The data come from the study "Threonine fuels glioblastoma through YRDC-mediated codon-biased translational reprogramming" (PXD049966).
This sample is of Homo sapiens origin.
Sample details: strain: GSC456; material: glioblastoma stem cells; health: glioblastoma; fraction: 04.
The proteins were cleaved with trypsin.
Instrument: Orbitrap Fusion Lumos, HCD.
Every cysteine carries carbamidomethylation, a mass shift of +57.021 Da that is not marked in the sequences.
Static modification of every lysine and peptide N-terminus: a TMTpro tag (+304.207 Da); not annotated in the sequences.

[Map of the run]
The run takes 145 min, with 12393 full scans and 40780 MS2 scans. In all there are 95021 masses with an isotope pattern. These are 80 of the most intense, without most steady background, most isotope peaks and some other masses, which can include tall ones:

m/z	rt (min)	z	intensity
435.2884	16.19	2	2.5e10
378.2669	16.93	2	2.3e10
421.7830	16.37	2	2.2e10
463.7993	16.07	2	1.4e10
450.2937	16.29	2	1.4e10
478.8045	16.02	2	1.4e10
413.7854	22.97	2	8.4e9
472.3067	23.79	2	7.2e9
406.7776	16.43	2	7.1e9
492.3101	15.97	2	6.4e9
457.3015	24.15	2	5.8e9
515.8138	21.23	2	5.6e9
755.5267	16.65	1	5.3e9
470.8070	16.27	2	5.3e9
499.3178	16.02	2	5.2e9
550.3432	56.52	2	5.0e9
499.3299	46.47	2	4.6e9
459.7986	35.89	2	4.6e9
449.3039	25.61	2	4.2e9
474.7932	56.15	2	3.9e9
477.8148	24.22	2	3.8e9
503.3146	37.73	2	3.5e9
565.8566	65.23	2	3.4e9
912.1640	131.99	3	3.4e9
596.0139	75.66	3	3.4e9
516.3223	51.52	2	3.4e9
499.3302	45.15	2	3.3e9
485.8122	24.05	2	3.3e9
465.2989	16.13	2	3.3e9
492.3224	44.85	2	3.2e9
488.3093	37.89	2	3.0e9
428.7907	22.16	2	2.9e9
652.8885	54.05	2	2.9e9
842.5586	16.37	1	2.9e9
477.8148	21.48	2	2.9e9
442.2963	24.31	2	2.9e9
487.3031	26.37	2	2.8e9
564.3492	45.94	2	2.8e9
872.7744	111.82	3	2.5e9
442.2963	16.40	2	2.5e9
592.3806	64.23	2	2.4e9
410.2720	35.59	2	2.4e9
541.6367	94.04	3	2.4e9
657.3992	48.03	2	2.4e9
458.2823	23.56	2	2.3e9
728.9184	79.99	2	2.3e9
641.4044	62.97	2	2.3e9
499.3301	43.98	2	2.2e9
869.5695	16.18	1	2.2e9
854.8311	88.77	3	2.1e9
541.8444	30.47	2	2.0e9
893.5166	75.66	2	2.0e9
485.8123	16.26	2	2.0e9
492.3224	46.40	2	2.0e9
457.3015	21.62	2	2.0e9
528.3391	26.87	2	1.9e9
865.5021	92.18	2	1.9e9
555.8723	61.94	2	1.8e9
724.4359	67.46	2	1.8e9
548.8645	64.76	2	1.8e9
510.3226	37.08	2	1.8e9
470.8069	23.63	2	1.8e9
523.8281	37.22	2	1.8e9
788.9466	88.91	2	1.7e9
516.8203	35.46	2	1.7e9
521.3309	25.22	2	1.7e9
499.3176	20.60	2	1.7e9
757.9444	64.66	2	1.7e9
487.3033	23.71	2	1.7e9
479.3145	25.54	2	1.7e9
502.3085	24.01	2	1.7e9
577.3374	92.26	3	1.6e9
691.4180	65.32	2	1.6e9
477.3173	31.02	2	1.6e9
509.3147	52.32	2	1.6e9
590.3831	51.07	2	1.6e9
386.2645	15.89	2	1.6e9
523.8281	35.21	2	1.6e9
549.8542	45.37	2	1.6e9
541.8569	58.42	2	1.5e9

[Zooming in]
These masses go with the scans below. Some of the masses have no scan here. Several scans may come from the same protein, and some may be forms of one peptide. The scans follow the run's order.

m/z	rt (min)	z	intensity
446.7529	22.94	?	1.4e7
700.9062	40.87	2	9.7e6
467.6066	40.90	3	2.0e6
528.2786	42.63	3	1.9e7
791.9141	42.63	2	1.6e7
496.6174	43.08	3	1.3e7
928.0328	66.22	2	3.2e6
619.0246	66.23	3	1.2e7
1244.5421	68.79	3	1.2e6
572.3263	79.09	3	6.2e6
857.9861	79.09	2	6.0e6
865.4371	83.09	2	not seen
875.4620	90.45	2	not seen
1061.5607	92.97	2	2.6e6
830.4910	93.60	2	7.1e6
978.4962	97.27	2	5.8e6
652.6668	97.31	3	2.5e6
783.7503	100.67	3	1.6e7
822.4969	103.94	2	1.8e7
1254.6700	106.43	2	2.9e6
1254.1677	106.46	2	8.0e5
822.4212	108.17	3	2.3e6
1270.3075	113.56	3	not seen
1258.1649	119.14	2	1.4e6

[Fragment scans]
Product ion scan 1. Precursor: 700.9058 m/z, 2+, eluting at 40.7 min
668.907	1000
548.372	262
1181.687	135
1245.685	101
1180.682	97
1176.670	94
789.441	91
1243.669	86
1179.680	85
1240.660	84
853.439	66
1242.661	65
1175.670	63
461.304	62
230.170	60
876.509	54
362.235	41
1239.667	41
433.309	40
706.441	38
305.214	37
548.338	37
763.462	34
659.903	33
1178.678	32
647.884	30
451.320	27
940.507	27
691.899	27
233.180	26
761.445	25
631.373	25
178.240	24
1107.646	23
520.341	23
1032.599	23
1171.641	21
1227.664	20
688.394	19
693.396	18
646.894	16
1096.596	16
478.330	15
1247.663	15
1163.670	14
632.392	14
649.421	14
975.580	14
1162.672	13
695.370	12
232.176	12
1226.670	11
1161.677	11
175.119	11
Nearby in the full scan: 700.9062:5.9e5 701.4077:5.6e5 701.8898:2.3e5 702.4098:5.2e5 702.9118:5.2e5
Annotation:
* 451.320 = y1
* 548.372 = y2
* 649.421 = y3
* 706.441 = y4
* 940.507 = y6
* 362.235 = b1
* 461.304 = b2
* 548.338 = b3
* 695.370 = b4
* 853.439 = b6
* 632.392 = y3-NH3
* 876.509 = y6-CH4SO
* 975.580 = y7-CH4SO
* 631.373 = b4-CH4SO
* 688.394 = b5-CH4SO
* 789.441 = b6-CH4SO
* 433.309 = a2
* 520.341 = a3
* 668.907 = p-CH4SO++
* 691.899 = p-H2O++
* 305.214 = intact tag
Interpretation: GVSM(+15.99)GTPK
Confidence in the match: secure, 99%

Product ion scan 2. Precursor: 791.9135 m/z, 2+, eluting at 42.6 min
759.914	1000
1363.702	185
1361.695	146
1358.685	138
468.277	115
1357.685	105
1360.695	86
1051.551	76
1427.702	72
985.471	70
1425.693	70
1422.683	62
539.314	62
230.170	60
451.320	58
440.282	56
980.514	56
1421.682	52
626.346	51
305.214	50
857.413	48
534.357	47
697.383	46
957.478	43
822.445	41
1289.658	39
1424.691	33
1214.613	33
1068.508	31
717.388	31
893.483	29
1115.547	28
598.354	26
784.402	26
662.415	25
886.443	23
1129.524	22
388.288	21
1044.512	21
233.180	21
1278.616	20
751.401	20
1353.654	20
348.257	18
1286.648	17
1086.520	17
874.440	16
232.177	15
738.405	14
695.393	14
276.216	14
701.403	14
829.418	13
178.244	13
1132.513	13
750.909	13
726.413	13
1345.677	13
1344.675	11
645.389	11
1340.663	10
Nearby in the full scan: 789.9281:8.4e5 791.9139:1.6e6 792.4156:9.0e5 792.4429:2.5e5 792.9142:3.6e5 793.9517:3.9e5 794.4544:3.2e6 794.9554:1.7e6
Annotation:
* 451.320 = y1
* 598.354 = y2
* 726.413 = y3
* 886.443 = y4
* 957.478 = y5
* 1044.512 = y6
* 1115.547 = y7
* 468.277 = b1
* 539.314 = b2
* 626.346 = b3
* 697.383 = b4
* 857.413 = b5
* 985.471 = b6
* 1132.513 = b7
* 534.357 = y2-CH4SO
* 662.415 = y3-CH4SO
* 822.445 = y4-CH4SO
* 893.483 = y5-CH4SO
* 980.514 = y6-CH4SO
* 1051.551 = y7-CH4SO
* 1068.508 = b7-CH4SO
* 440.282 = a1
* 829.418 = a5
* 759.914 = p-CH4SO++
* 305.214 = intact tag
Interpretation: YASACQM(+15.99)K
Confidence in the match: secure, 99%

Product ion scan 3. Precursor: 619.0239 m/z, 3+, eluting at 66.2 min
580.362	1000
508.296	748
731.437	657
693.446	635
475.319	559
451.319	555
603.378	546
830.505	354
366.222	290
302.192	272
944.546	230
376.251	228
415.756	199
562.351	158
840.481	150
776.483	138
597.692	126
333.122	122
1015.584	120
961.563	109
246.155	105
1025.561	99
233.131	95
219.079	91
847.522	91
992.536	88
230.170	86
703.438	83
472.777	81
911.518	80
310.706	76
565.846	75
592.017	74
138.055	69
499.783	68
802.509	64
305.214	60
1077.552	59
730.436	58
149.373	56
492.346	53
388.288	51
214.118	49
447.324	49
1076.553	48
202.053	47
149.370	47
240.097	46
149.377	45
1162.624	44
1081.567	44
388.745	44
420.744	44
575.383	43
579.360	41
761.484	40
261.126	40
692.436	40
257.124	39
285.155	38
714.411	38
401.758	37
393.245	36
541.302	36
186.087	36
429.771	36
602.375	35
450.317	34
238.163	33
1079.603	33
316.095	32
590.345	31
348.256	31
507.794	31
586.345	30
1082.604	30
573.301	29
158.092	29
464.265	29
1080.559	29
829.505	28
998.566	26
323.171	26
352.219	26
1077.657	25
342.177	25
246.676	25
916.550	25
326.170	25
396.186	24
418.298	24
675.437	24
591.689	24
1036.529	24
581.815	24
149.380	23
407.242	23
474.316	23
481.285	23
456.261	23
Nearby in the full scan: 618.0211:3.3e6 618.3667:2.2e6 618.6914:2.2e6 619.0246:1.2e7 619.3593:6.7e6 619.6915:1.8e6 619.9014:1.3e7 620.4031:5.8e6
Annotation:
* 451.319 = y1
* 580.362 = y2
* 693.446 = y3
* 840.481 = y4
* 420.744 = y4++
* 911.518 = y5
* 456.261 = y5++
* 1025.561 = y6
* 376.251 = b1
* 475.319 = b2
* 603.378 = b3
* 731.437 = b4
* 830.505 = b5
* 944.546 = b6
* 1015.584 = b7
* 1162.624 = b8
* 562.351 = y2-H2O
* 675.437 = y3-H2O
* 776.483 = y4-CH4SO
* 388.745 = y4-CH4SO++
* 847.522 = y5-CH4SO
* 961.563 = y6-CH4SO
* 586.345 = b3-NH3
* 714.411 = b4-NH3
* 998.566 = b7-NH3
* 348.256 = a1
* 447.324 = a2
* 575.383 = a3
* 703.438 = a4
* 802.509 = a5
* 916.550 = a6
* 597.692 = p-CH4SO+++
* 158.092 = NA-CO internal
* 186.087 = NA internal
* 214.118 = VN internal
* 219.079 = AM(+15.99) internal
* 233.131 = M(+15.99)I-CO internal
* 257.124 = QQ internal
* 261.126 = M(+15.99)I internal
* 285.155 = VNA internal
* 333.122 = NAM(+15.99) internal
* 342.177 = QVN internal
* 305.214 = intact tag
Interpretation: AVQQVNAM(+15.99)IEK
Confidence in the match: secure, 99%

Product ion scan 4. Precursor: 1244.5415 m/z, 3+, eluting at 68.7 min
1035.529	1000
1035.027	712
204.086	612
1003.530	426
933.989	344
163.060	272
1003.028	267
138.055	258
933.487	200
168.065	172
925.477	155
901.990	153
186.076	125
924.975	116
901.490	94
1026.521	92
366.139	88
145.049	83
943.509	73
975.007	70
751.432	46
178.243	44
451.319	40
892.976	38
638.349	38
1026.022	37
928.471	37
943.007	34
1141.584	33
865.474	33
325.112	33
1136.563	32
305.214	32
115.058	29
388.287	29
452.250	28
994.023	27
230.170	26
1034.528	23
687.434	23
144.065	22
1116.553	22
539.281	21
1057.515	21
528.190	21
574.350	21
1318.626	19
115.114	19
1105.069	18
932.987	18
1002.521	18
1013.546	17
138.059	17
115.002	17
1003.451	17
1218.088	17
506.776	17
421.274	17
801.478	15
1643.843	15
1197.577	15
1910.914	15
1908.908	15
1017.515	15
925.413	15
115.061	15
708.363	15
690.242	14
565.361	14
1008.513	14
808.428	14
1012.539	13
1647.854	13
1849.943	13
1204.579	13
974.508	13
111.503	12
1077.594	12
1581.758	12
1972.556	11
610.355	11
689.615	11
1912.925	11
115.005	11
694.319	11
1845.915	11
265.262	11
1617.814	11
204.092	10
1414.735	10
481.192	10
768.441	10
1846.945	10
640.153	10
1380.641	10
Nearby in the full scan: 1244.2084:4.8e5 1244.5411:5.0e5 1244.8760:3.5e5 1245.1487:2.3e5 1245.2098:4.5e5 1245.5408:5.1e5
Annotation:
* 451.319 = y1
* 565.361 = y2
* 1414.735 = y9
* 452.250 = b1
* 539.281 = b2
* 638.349 = b3
* 751.432 = b4
* 865.474 = b5
* 1012.539 = b6
* 1141.584 = b7
* 708.363 = y3-NH3
* 574.350 = b3-CH4SO
* 687.434 = b4-CH4SO
* 801.478 = b5-CH4SO
* 1077.594 = b7-CH4SO
* 610.355 = a3
* 138.055 = ox HexNAc fragment
* 144.065 = ox HexNAc fragment
* 168.065 = ox HexNAc-2H2O
* 186.076 = ox HexNAc-H2O
* 204.086 = ox HexNAc
* 366.139 = ox HexHexNAc
* 528.190 = ox Hex2HexNAc
* 933.487 = Y0++
* 1035.027 = Y1++
* 1136.563 = Y2++
* 305.214 = intact tag
* 933.989 = Y0++ isotope
* 1013.546 = b6 isotope
* 1035.529 = Y1++ isotope
Interpretation: M(+15.99)SVINFECN(+1864.63)K picked at isotope +1
Confidence in the match: probable, 90%

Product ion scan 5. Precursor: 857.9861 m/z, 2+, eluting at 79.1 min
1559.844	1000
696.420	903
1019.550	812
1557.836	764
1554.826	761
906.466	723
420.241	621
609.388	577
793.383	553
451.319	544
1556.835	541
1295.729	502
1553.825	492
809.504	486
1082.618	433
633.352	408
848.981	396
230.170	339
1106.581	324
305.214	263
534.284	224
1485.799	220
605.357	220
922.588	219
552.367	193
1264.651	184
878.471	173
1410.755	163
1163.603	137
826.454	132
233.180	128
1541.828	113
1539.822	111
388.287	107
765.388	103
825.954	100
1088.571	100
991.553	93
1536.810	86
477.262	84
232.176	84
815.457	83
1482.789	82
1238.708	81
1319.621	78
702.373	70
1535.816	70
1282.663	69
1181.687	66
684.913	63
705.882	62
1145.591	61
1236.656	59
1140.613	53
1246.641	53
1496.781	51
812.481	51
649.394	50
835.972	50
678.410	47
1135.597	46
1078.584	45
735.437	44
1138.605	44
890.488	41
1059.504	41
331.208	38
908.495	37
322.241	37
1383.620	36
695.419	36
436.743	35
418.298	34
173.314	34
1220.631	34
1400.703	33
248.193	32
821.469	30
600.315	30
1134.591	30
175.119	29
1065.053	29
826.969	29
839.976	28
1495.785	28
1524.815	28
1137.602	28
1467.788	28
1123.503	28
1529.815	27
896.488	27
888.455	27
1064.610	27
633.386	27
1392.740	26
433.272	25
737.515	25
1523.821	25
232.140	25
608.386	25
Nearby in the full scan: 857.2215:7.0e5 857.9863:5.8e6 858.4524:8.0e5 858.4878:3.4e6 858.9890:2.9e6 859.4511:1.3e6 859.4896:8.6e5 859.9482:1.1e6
Annotation:
* 451.319 = y1
* 552.367 = y2
* 609.388 = y3
* 696.420 = y4
* 809.504 = y5
* 922.588 = y6
* 1082.618 = y7
* 1181.687 = y8
* 1238.708 = y9
* 1295.729 = y10
* 420.241 = b1
* 477.262 = b2
* 534.284 = b3
* 633.352 = b4
* 793.383 = b5
* 906.466 = b6
* 1019.550 = b7
* 1106.581 = b8
* 1163.603 = b9
* 1264.651 = b10
* 678.410 = y4-H2O
* 1064.610 = y7-H2O
* 888.455 = b6-H2O
* 1088.571 = b8-H2O
* 1145.591 = b9-H2O
* 1246.641 = b10-H2O
* 605.357 = a4
* 765.388 = a5
* 878.471 = a6
* 991.553 = a7
* 1078.584 = a8
* 1236.656 = a10
* 848.981 = p-H2O++
* 305.214 = intact tag
Interpretation: DGGVCLLSGTK
Confidence in the match: secure, 99%

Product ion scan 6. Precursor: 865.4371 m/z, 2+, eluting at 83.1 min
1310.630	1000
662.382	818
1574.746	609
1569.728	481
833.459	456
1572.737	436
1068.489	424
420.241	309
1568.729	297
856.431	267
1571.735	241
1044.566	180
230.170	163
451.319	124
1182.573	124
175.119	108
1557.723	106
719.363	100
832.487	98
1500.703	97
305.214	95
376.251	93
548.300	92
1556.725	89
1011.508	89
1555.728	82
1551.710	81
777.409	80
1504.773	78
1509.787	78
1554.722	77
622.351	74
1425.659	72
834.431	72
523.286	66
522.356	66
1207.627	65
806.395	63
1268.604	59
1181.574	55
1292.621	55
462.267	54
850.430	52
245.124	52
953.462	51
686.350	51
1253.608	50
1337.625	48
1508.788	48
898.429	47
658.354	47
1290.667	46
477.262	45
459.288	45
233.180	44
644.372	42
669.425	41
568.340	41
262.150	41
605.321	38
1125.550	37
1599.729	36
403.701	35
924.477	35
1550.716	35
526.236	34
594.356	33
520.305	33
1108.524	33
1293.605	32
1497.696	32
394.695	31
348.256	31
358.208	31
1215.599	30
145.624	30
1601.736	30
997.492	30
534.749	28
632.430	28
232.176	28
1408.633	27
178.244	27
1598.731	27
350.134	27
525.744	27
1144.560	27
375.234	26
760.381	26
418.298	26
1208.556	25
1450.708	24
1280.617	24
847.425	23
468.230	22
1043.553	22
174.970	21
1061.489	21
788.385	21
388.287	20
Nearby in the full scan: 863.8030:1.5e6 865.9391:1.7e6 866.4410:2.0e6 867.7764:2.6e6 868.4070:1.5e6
Annotation:
* 175.119 = y1
* 262.150 = y2
* 375.234 = y3
* 462.267 = y4
* 662.382 = y6
* 777.409 = y7
* 924.477 = y8
* 1011.508 = y9
* 1125.550 = y10
* 1182.573 = y11
* 1253.608 = y12
* 1310.630 = y13
* 420.241 = b1
* 477.262 = b2
* 548.300 = b3
* 605.321 = b4
* 719.363 = b5
* 806.395 = b6
* 953.462 = b7
* 1068.489 = b8
* 1181.574 = b9
* 1268.604 = b10
* 245.124 = y2-NH3
* 358.208 = y3-NH3
* 644.372 = y6-H2O
* 760.381 = y7-NH3
* 1108.524 = y10-NH3
* 1292.621 = y13-H2O
* 1293.605 = y13-NH3
* 788.385 = b6-H2O
* 1337.625 = b11-H2O
* 1450.708 = b12-H2O
* 520.305 = a3
* 856.431 = p-H2O++
* 350.134 = SFD internal
* 305.214 = intact tag
Interpretation: DGAGNSFDLSSLSR
Confidence in the match: secure, 99%
Probably mixed in: AM(+15.99)YPDYFAK (2+), giving y1 451.319, y2 522.356, b2 523.286, y3 669.425, b3 686.350, y4 832.487, b5 898.429, y6 1044.566, b6 1061.489, y7 1207.627, b7 1208.556

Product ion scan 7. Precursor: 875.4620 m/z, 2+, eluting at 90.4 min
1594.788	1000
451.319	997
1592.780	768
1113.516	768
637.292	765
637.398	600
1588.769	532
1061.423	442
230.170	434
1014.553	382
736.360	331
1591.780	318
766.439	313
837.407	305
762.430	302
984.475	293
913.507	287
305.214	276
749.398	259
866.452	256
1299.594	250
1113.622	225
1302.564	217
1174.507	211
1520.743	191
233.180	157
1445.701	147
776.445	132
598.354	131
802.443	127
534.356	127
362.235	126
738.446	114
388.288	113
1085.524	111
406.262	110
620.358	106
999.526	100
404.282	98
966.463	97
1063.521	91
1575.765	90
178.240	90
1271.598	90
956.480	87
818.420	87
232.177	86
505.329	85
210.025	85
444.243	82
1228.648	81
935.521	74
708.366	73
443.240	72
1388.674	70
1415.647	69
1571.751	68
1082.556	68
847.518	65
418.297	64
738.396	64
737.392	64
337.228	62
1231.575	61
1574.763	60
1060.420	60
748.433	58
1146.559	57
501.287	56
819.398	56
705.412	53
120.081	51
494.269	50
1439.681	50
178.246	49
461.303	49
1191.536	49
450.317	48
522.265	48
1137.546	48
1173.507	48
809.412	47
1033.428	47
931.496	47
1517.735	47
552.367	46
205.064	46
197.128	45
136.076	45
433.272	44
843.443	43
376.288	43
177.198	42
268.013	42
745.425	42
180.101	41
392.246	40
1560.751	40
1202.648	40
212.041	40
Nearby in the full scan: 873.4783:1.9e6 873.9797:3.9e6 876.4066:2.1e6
Annotation:
* 451.319 = y1
* 637.398 = y2
* 766.439 = y3
* 913.507 = y4
* 1014.553 = y5
* 1113.622 = y6
* 1228.648 = y7
* 1388.674 = y8
* 362.235 = b1
* 522.265 = b2
* 637.292 = b3
* 736.360 = b4
* 837.407 = b5
* 984.475 = b6
* 1113.516 = b7
* 1299.594 = b8
* 748.433 = y3-H2O
* 819.398 = b5-H2O
* 966.463 = b6-H2O
* 494.269 = a2
* 708.366 = a4
* 809.412 = a5
* 956.480 = a6
* 1085.524 = a7
* 1271.598 = a8
* 866.452 = p-H2O++
* 120.081 = Imm-F
* 305.214 = intact tag
Interpretation: GCDVTFEWK
Confidence in the match: secure, 99%

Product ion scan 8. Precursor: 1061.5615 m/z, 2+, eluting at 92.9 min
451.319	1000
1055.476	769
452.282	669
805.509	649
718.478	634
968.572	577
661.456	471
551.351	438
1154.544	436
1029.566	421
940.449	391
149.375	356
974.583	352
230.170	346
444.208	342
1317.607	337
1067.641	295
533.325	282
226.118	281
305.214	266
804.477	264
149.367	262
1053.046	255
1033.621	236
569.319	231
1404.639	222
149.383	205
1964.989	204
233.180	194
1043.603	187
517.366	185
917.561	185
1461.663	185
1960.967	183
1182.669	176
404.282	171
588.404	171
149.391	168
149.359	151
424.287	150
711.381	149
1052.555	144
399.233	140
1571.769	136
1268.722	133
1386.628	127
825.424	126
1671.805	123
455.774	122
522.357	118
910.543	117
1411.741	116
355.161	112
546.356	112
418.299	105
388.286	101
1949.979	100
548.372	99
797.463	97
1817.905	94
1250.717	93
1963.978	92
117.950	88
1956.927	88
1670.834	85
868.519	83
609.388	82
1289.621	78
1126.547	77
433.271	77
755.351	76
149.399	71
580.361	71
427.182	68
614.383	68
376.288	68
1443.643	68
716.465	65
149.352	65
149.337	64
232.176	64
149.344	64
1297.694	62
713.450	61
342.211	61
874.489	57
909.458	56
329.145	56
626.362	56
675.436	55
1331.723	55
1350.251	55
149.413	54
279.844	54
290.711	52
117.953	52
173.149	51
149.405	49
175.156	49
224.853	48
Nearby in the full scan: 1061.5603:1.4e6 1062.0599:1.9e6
Annotation:
* 451.319 = y1
* 661.456 = y3
* 718.478 = y4
* 805.509 = y5
* 968.572 = y6
* 1067.641 = y7
* 1182.669 = y8
* 1297.694 = y9
* 1411.741 = y10
* 1571.769 = y11
* 1670.834 = y12
* 452.282 = b1
* 551.351 = b2
* 711.381 = b3
* 825.424 = b4
* 940.449 = b5
* 1055.476 = b6
* 1154.544 = b7
* 1317.607 = b8
* 1404.639 = b9
* 1461.663 = b10
* 1671.805 = b12
* 1386.628 = b9-H2O
* 1443.643 = b10-H2O
* 424.287 = a1
* 1126.547 = a7
* 1289.621 = a8
* 1052.555 = p-H2O++
* 1053.046 = p-NH3++
* 305.214 = intact tag
Interpretation: FVCNDDVYSGPLK
Confidence in the match: secure, 99%

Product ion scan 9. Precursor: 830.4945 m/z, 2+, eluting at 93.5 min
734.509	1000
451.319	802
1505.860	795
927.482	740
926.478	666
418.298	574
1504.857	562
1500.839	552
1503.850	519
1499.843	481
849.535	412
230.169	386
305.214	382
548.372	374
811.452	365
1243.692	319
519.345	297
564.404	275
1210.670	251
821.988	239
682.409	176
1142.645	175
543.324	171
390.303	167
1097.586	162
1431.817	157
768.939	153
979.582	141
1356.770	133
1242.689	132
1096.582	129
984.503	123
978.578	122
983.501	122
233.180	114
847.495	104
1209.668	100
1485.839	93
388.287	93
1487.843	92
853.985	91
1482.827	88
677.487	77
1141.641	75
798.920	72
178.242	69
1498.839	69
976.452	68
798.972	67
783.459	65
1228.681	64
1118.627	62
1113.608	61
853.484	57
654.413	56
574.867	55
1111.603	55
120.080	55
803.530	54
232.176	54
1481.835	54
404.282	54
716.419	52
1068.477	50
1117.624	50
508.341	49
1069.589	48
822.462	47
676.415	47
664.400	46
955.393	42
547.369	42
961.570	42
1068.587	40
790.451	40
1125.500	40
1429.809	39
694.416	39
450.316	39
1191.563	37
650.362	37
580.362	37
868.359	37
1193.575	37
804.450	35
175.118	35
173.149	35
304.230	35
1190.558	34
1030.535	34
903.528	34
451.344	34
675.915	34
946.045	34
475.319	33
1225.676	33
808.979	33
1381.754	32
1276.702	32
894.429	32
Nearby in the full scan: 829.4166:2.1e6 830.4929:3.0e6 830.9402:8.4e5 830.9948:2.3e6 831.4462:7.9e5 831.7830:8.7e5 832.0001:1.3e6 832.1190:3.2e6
Annotation:
* 451.319 = y1
* 564.404 = y2
* 677.487 = y3
* 734.509 = y4
* 849.535 = y5
* 978.578 = y6
* 1141.641 = y7
* 1242.689 = y8
* 418.298 = b1
* 519.345 = b2
* 682.409 = b3
* 811.452 = b4
* 926.478 = b5
* 983.501 = b6
* 1096.582 = b7
* 1209.668 = b8
* 664.400 = b3-H2O
* 390.303 = a1
* 654.413 = a3
* 783.459 = a4
* 1068.587 = a7
* 821.988 = p-NH3++
* 305.214 = intact tag
* 927.482 = b5 isotope
* 979.582 = y6 isotope
* 984.503 = b6 isotope
* 1069.589 = a7 isotope
* 1097.586 = b7 isotope
Interpretation: LTYEN(+0.98)GLLK
Confidence in the match: secure, 99%

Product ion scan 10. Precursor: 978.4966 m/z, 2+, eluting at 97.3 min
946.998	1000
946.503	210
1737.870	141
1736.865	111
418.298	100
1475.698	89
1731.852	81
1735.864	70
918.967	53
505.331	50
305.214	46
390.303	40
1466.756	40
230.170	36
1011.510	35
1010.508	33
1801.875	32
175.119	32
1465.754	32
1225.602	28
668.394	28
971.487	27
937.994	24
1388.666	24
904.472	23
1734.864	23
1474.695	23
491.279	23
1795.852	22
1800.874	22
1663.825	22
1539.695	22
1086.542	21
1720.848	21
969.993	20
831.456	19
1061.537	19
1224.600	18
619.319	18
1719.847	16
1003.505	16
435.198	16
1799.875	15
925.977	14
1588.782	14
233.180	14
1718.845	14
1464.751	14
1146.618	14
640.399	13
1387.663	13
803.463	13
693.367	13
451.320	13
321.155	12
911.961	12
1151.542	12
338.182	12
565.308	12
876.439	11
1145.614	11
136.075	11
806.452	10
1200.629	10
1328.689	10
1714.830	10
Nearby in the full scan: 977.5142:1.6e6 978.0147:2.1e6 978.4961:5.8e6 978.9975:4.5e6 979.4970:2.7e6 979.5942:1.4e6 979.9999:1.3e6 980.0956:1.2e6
Annotation:
* 175.119 = y1
* 338.182 = y2
* 565.308 = y4
* 693.367 = y5
* 806.452 = y6
* 1010.508 = y8
* 418.298 = b1
* 505.331 = b2
* 668.394 = b3
* 831.456 = b4
* 1003.505 = b6
* 321.155 = y2-NH3
* 435.198 = y3-NH3
* 1061.537 = y9-CH4SO
* 1224.600 = y10-CH4SO
* 1387.663 = y11-CH4SO
* 1474.695 = y12-CH4SO
* 1086.542 = b7-CH4SO
* 390.303 = a1
* 640.399 = a3
* 803.463 = a4
* 946.503 = p-CH4SO++
* 136.075 = Imm-Y
* 305.214 = intact tag
* 1011.510 = y8 isotope
Interpretation: LSYYDGM(+15.99)IQLNYR
Confidence in the match: secure, 99%

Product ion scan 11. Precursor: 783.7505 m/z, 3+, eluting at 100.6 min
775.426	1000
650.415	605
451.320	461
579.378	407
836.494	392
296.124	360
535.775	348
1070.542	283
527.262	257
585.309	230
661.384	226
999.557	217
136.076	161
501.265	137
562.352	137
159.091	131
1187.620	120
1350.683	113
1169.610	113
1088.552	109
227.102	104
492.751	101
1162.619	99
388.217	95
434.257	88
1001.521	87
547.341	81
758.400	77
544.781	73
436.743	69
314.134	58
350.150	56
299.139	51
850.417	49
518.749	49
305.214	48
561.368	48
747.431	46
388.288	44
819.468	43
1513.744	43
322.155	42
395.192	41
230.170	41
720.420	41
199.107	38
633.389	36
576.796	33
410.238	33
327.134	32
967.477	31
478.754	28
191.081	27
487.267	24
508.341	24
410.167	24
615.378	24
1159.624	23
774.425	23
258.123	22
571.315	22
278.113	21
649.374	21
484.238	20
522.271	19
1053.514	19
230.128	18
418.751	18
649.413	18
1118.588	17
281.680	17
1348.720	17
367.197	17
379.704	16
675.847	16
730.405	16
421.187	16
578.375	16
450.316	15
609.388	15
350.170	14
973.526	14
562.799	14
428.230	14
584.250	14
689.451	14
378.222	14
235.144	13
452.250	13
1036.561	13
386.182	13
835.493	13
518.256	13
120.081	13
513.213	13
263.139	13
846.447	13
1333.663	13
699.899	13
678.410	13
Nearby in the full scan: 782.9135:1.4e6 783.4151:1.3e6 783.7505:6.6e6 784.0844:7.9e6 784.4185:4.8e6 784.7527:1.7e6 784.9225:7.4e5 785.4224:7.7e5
Annotation:
* 451.320 = y1
* 579.378 = y2
* 650.415 = y3
* 836.494 = y4
* 418.751 = y4++
* 999.557 = y5
* 1162.619 = y6
* 1348.720 = y8
* 434.257 = b1
* 547.341 = b2
* 661.384 = b3
* 775.426 = b4
* 1001.521 = b6
* 1088.552 = b7
* 1187.620 = b8
* 1350.683 = b9
* 1513.744 = b10
* 561.368 = y2-H2O
* 562.352 = y2-NH3
* 281.680 = y2-NH3++
* 819.468 = y4-NH3
* 410.238 = y4-NH3++
* 758.400 = b4-NH3
* 1070.542 = b7-H2O
* 1169.610 = b8-H2O
* 1333.663 = b9-NH3
* 633.389 = a3
* 747.431 = a4
* 973.526 = a6
* 1159.624 = a8
* 199.107 = PE-CO internal
* 227.102 = PE internal
* 230.128 = WA-CO internal
* 235.144 = VY-CO internal
* 258.123 = WA internal
* 263.139 = VY internal
* 296.124 = PES-H2O internal
* 299.139 = YY-CO internal
* 314.134 = PES internal
* 322.155 = YW-CO internal
* 327.134 = YY internal
* 350.150 = YW internal
* 350.170 = SVY internal
* 386.182 = WAQ internal
* 421.187 = YWA internal
* 513.213 = YYW internal
* 584.250 = YYWA internal
* 136.076 = Imm-Y
* 159.091 = Imm-W
* 305.214 = intact tag
Interpretation: EINNPESVYYWAQK
Confidence in the match: secure, 99%

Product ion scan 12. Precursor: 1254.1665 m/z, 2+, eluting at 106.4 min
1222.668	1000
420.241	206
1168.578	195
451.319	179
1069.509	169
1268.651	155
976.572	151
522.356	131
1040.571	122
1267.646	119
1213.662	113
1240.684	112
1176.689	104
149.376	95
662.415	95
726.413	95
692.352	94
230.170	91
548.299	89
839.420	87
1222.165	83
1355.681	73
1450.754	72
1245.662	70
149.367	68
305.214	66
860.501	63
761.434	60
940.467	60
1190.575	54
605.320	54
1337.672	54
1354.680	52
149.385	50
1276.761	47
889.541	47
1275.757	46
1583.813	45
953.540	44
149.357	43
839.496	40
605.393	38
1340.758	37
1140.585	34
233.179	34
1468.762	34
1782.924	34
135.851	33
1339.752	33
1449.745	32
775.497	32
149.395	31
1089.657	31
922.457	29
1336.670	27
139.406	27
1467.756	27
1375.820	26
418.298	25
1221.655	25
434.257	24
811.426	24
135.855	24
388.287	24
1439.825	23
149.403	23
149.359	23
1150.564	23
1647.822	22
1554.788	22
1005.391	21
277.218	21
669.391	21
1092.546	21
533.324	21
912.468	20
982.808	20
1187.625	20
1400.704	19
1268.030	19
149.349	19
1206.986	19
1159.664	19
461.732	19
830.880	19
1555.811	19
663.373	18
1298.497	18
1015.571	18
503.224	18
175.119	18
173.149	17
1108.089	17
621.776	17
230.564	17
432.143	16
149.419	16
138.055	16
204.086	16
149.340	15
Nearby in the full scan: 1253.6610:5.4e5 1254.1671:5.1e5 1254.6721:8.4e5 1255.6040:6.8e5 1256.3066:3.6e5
Annotation:
* 451.319 = y1
* 522.356 = y2
* 669.391 = y3
* 726.413 = y4
* 839.496 = y5
* 953.540 = y6
* 1040.571 = y7
* 1240.684 = y9
* 1339.752 = y10
* 420.241 = b1
* 548.299 = b2
* 605.320 = b3
* 692.352 = b4
* 839.420 = b5
* 940.467 = b6
* 1069.509 = b7
* 1168.578 = b8
* 1267.646 = b9
* 1354.680 = b10
* 1467.756 = b11
* 1554.788 = b12
* 605.393 = y3-CH4SO
* 662.415 = y4-CH4SO
* 775.497 = y5-CH4SO
* 889.541 = y6-CH4SO
* 976.572 = y7-CH4SO
* 1089.657 = y8-CH4SO
* 1176.689 = y9-CH4SO
* 1222.668 = y9-H2O
* 1275.757 = y10-CH4SO
* 922.457 = b6-H2O
* 1150.564 = b8-H2O
* 1336.670 = b10-H2O
* 1449.745 = b11-H2O
* 811.426 = a5
* 912.468 = a6
* 1140.585 = a8
* 1222.165 = p-CH4SO++
* 1245.662 = p-NH3++
* 305.214 = intact tag
* 1268.651 = b9 isotope
* 1276.761 = y10-CH4SO isotope
* 1340.758 = y10 isotope
* 1355.681 = b10 isotope
* 1468.762 = b11 isotope
Interpretation: DQGSFTEVVSISNLGM(+15.99)AK
Confidence in the match: secure, 99%

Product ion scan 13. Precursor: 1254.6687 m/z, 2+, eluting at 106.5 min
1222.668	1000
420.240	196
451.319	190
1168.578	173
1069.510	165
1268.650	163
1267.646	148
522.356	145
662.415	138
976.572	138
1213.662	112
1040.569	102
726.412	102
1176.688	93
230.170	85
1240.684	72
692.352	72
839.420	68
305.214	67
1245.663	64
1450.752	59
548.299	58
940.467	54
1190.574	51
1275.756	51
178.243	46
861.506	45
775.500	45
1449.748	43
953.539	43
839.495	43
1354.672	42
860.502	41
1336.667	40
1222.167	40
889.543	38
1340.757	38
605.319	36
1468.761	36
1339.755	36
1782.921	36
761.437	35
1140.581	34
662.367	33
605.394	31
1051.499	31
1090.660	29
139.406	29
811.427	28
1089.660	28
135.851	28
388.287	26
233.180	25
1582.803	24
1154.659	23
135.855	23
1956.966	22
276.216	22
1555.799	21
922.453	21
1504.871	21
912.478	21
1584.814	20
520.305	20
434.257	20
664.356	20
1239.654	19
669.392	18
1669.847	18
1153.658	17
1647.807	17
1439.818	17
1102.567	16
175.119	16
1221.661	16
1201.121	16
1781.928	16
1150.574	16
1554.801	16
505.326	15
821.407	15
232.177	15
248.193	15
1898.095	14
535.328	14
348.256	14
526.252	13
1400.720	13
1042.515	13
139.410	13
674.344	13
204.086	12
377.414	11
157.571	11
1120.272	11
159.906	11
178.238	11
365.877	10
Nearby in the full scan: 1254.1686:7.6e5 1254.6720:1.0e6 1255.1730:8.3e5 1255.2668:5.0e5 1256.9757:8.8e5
Annotation:
* 451.319 = y1
* 522.356 = y2
* 669.392 = y3
* 726.412 = y4
* 839.495 = y5
* 953.539 = y6
* 1040.569 = y7
* 1153.658 = y8
* 1240.684 = y9
* 1339.755 = y10
* 420.240 = b1
* 548.299 = b2
* 605.319 = b3
* 692.352 = b4
* 839.420 = b5
* 940.467 = b6
* 1069.510 = b7
* 1168.578 = b8
* 1267.646 = b9
* 1354.672 = b10
* 1554.801 = b12
* 1781.928 = b14
* 505.326 = y2-NH3
* 605.394 = y3-CH4SO
* 662.415 = y4-CH4SO
* 775.500 = y5-CH4SO
* 889.543 = y6-CH4SO
* 976.572 = y7-CH4SO
* 1089.660 = y8-CH4SO
* 1176.688 = y9-CH4SO
* 1222.668 = y9-H2O
* 1275.756 = y10-CH4SO
* 674.344 = b4-H2O
* 821.407 = b5-H2O
* 922.453 = b6-H2O
* 1051.499 = b7-H2O
* 1150.574 = b8-H2O
* 1336.667 = b10-H2O
* 1449.748 = b11-H2O
* 520.305 = a2
* 664.356 = a4
* 811.427 = a5
* 912.478 = a6
* 1140.581 = a8
* 1239.654 = a9
* 1222.167 = p-CH4SO++
* 1245.663 = p-NH3++
* 305.214 = intact tag
* 1090.660 = y8-CH4SO isotope
* 1154.659 = y8 isotope
* 1268.650 = b9 isotope
* 1340.757 = y10 isotope
* 1450.752 = b11-H2O isotope
* 1555.799 = b12 isotope
* 1782.921 = b14 isotope
Interpretation: DQGSFTEVVSISNLGM(+15.99)AK picked at isotope +1
Confidence in the match: secure, 99%

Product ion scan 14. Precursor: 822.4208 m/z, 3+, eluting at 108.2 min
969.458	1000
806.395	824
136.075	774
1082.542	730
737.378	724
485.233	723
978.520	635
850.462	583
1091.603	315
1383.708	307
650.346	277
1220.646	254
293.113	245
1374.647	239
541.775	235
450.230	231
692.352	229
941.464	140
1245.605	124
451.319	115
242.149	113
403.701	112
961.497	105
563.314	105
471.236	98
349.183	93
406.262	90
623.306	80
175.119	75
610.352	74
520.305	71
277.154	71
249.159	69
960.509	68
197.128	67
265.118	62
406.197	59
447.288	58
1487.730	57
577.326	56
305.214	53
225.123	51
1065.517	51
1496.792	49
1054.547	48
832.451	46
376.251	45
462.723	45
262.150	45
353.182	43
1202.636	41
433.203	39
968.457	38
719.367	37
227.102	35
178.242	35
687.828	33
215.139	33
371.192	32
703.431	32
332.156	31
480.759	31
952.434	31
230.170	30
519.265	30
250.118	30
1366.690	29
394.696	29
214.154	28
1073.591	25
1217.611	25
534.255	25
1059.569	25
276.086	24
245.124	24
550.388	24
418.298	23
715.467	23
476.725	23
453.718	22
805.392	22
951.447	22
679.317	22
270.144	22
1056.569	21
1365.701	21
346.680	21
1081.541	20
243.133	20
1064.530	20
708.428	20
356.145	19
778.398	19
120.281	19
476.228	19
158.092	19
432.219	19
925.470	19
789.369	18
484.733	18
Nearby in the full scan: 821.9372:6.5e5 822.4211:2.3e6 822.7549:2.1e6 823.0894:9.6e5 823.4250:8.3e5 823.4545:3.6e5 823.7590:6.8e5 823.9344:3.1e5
Annotation:
* 175.119 = y1
* 262.150 = y2
* 349.183 = y3
* 450.230 = y4
* 563.314 = y5
* 650.346 = y6
* 737.378 = y7
* 850.462 = y8
* 978.520 = y9
* 1091.603 = y10
* 1220.646 = y11
* 1383.708 = y12
* 1496.792 = y13
* 406.262 = b1
* 520.305 = b2
* 577.326 = b3
* 692.352 = b4
* 806.395 = b5
* 969.458 = b6
* 1082.542 = b7
* 1245.605 = b8
* 1374.647 = b9
* 1487.730 = b10
* 158.092 = y1-NH3
* 245.124 = y2-NH3
* 332.156 = y3-NH3
* 432.219 = y4-H2O
* 433.203 = y4-NH3
* 719.367 = y7-H2O
* 832.451 = y8-H2O
* 960.509 = y9-H2O
* 961.497 = y9-NH3
* 480.759 = y9-H2O++
* 1073.591 = y10-H2O
* 1202.636 = y11-H2O
* 1365.701 = y12-H2O
* 1366.690 = y12-NH3
* 789.369 = b5-NH3
* 951.447 = b6-H2O
* 952.434 = b6-NH3
* 1064.530 = b7-H2O
* 1065.517 = b7-NH3
* 778.398 = a5
* 941.464 = a6
* 1054.547 = a7
* 1217.611 = a8
* 197.128 = IT-H2O internal
* 214.154 = IQ-CO internal
* 215.139 = IT internal
* 225.123 = EI-H2O internal
* 242.149 = IQ internal
* 243.133 = EI internal
* 249.159 = YL-CO internal
* 265.118 = YE-CO internal
* 277.154 = YL internal
* 293.113 = YE internal
* 353.182 = EIQ-H2O internal
* 371.192 = EIQ internal
* 406.197 = LYE internal
* 534.255 = YEIQ internal
* 136.075 = Imm-Y
* 305.214 = intact tag
Interpretation: TNGDNYLYEIQLSSITSSR
Confidence in the match: secure, 99%

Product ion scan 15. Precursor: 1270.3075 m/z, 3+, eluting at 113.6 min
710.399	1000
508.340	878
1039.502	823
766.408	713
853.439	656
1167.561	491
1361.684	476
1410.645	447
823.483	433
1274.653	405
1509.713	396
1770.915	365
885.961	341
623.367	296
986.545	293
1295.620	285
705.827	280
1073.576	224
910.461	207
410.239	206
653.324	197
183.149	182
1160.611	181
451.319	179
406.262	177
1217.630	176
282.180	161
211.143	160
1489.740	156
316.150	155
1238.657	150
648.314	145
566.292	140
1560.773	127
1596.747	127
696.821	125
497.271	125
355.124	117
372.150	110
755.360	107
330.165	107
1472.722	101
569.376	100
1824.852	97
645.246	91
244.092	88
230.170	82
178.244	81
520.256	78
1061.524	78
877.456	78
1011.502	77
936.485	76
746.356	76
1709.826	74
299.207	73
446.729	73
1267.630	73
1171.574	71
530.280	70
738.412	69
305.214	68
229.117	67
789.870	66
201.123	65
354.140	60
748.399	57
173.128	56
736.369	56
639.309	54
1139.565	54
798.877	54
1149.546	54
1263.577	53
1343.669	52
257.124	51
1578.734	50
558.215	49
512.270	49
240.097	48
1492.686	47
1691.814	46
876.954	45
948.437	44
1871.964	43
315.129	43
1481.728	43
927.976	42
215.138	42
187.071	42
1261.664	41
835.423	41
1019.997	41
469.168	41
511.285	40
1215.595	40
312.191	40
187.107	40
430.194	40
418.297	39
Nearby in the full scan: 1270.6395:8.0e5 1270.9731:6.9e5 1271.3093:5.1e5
Annotation:
* 451.319 = y1
* 508.340 = y2
* 623.367 = y3
* 710.399 = y4
* 823.483 = y5
* 986.545 = y6
* 1073.576 = y7
* 1160.611 = y8
* 1217.630 = y9
* 1274.653 = y10
* 1361.684 = y11
* 1489.740 = y12
* 1560.773 = y13
* 1770.915 = y15
* 885.961 = y15++
* 1871.964 = y16
* 936.485 = y16++
* 406.262 = b1
* 566.292 = b2
* 653.324 = b3
* 766.408 = b4
* 853.439 = b5
* 910.461 = b6
* 1039.502 = b7
* 1167.561 = b8
* 1295.620 = b9
* 1410.645 = b10
* 1509.713 = b11
* 1596.747 = b12
* 1709.826 = b13
* 1824.852 = b14
* 1343.669 = y11-H2O
* 1472.722 = y12-NH3
* 736.369 = y12-H2O++
* 876.954 = y15-H2O++
* 877.456 = y15-NH3++
* 927.976 = y16-NH3++
* 748.399 = b4-H2O
* 835.423 = b5-H2O
* 1149.546 = b8-H2O
* 1492.686 = b11-NH3
* 1578.734 = b12-H2O
* 1691.814 = b13-H2O
* 738.412 = a4
* 1011.502 = a7
* 1139.565 = a8
* 1267.630 = a9
* 1481.728 = a11
* 173.128 = SL-CO internal
* 183.149 = PL-CO internal
* 187.071 = GE internal
* 187.107 = VS internal
* 201.123 = SL internal
* 211.143 = PL internal
* 215.138 = LT internal
* 229.117 = ID internal
* 244.092 = QD internal
* 257.124 = QQ internal
* 282.180 = PLA internal
* 312.191 = LTP internal
* 315.129 = GEQ internal
* 316.150 = SID internal
* 330.165 = DLT internal
* 372.150 = QQD internal
* 410.239 = PLAQ internal
* 430.194 = QDVS internal
* 497.271 = PLAQS internal
* 305.214 = intact tag
Interpretation: TCSLSGEQQDVSIDLTPLAQSGGSSYISDGK
Confidence in the match: secure, 99%

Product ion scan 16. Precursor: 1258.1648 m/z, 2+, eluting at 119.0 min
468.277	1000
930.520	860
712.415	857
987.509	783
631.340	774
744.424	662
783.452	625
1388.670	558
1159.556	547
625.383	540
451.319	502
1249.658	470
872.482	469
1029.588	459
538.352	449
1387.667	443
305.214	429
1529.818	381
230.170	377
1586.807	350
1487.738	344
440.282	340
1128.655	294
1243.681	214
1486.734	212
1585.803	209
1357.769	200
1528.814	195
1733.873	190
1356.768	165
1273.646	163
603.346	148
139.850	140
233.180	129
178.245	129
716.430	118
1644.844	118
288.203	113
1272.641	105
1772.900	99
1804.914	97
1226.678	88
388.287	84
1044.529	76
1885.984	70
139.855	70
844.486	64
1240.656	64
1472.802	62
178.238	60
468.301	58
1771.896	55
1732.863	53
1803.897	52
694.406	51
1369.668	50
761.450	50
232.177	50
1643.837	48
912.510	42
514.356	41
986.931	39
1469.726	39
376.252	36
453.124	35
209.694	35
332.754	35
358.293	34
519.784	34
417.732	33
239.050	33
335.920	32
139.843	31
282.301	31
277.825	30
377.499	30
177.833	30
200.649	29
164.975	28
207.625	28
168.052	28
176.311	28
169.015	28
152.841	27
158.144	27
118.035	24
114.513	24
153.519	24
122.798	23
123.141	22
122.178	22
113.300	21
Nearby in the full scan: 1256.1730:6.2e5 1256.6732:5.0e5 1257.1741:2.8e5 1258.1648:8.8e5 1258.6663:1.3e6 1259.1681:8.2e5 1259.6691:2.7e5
Annotation:
* 451.319 = y1
* 538.352 = y2
* 625.383 = y3
* 712.415 = y4
* 783.452 = y5
* 930.520 = y6
* 1029.588 = y7
* 1128.655 = y8
* 1243.681 = y9
* 1356.768 = y10
* 1528.814 = y12
* 1643.837 = y13
* 1771.896 = y14
* 468.277 = b1
* 631.340 = b2
* 744.424 = b3
* 872.482 = b4
* 987.509 = b5
* 1044.529 = b6
* 1159.556 = b7
* 1272.641 = b8
* 1387.667 = b9
* 1486.734 = b10
* 1585.803 = b11
* 1732.863 = b12
* 1803.897 = b13
* 694.406 = y4-H2O
* 912.510 = y6-H2O
* 1369.668 = b9-H2O
* 440.282 = a1
* 603.346 = a2
* 716.430 = a3
* 844.486 = a4
* 1249.658 = p-NH3++
* 305.214 = intact tag
* 1273.646 = b8 isotope
* 1357.769 = y10 isotope
* 1388.670 = b9 isotope
* 1487.738 = b10 isotope
* 1586.807 = b11 isotope
* 1772.900 = y14 isotope
* 1804.914 = b13 isotope
Interpretation: YYLQDGDLDVVFASSSK
Confidence in the match: secure, 99%

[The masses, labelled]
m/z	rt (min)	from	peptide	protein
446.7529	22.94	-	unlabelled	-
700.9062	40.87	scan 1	GVSM(+15.99)GTPK	IGF2R
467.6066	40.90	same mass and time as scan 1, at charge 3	GVSM(+15.99)GTPK	IGF2R
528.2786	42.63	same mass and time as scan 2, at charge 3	YASACQM(+15.99)K	IGF2R
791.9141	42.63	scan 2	YASACQM(+15.99)K	IGF2R
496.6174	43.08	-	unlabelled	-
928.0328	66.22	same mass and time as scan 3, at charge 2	AVQQVNAM(+15.99)IEK	DHPS
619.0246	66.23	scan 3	AVQQVNAM(+15.99)IEK	DHPS
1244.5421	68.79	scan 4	M(+15.99)SVINFECN(+1864.63)K picked at isotope +1	IGF2R
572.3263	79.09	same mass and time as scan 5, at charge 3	DGGVCLLSGTK	IGF2R
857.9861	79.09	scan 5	DGGVCLLSGTK	IGF2R
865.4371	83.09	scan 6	DGAGNSFDLSSLSR	IGF2R
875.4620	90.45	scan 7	GCDVTFEWK	IGF2R
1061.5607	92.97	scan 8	FVCNDDVYSGPLK	IGF2R
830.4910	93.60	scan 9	LTYEN(+0.98)GLLK	IGF2R
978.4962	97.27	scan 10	LSYYDGM(+15.99)IQLNYR	IGF2R
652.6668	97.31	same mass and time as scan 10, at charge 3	LSYYDGM(+15.99)IQLNYR	IGF2R
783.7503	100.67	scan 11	EINNPESVYYWAQK	DHPS
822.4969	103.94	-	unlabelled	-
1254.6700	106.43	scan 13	DQGSFTEVVSISNLGM(+15.99)AK picked at isotope +1	IGF2R
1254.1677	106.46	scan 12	DQGSFTEVVSISNLGM(+15.99)AK	IGF2R
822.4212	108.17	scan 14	TNGDNYLYEIQLSSITSSR	IGF2R
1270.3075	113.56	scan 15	TCSLSGEQQDVSIDLTPLAQSGGSSYISDGK	IGF2R
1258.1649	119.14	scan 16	YYLQDGDLDVVFASSSK	IGF2R

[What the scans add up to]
- Scans 1, 2, 4, 5, 6, 7, 8, 9, 10, 12, 13, 14, 15 and 16: 13 peptides of Cation-independent mannose-6-phosphate receptor (IGF2R, P11717). These scans cover residues 327-357, 427-436, 698-710, 826-833, 837-854, 1040-1052, 1302-1310, 1373-1386, 1769-1776, 1852-1862, 1974-1982, 2166-2184 and 2215-2231 of its 2491 residues.
- Scans 3 and 11: 2 peptides of Deoxyhypusine synthase (DHPS, P49366). These scans cover residues 62-72 and 213-226 of its 369 residues.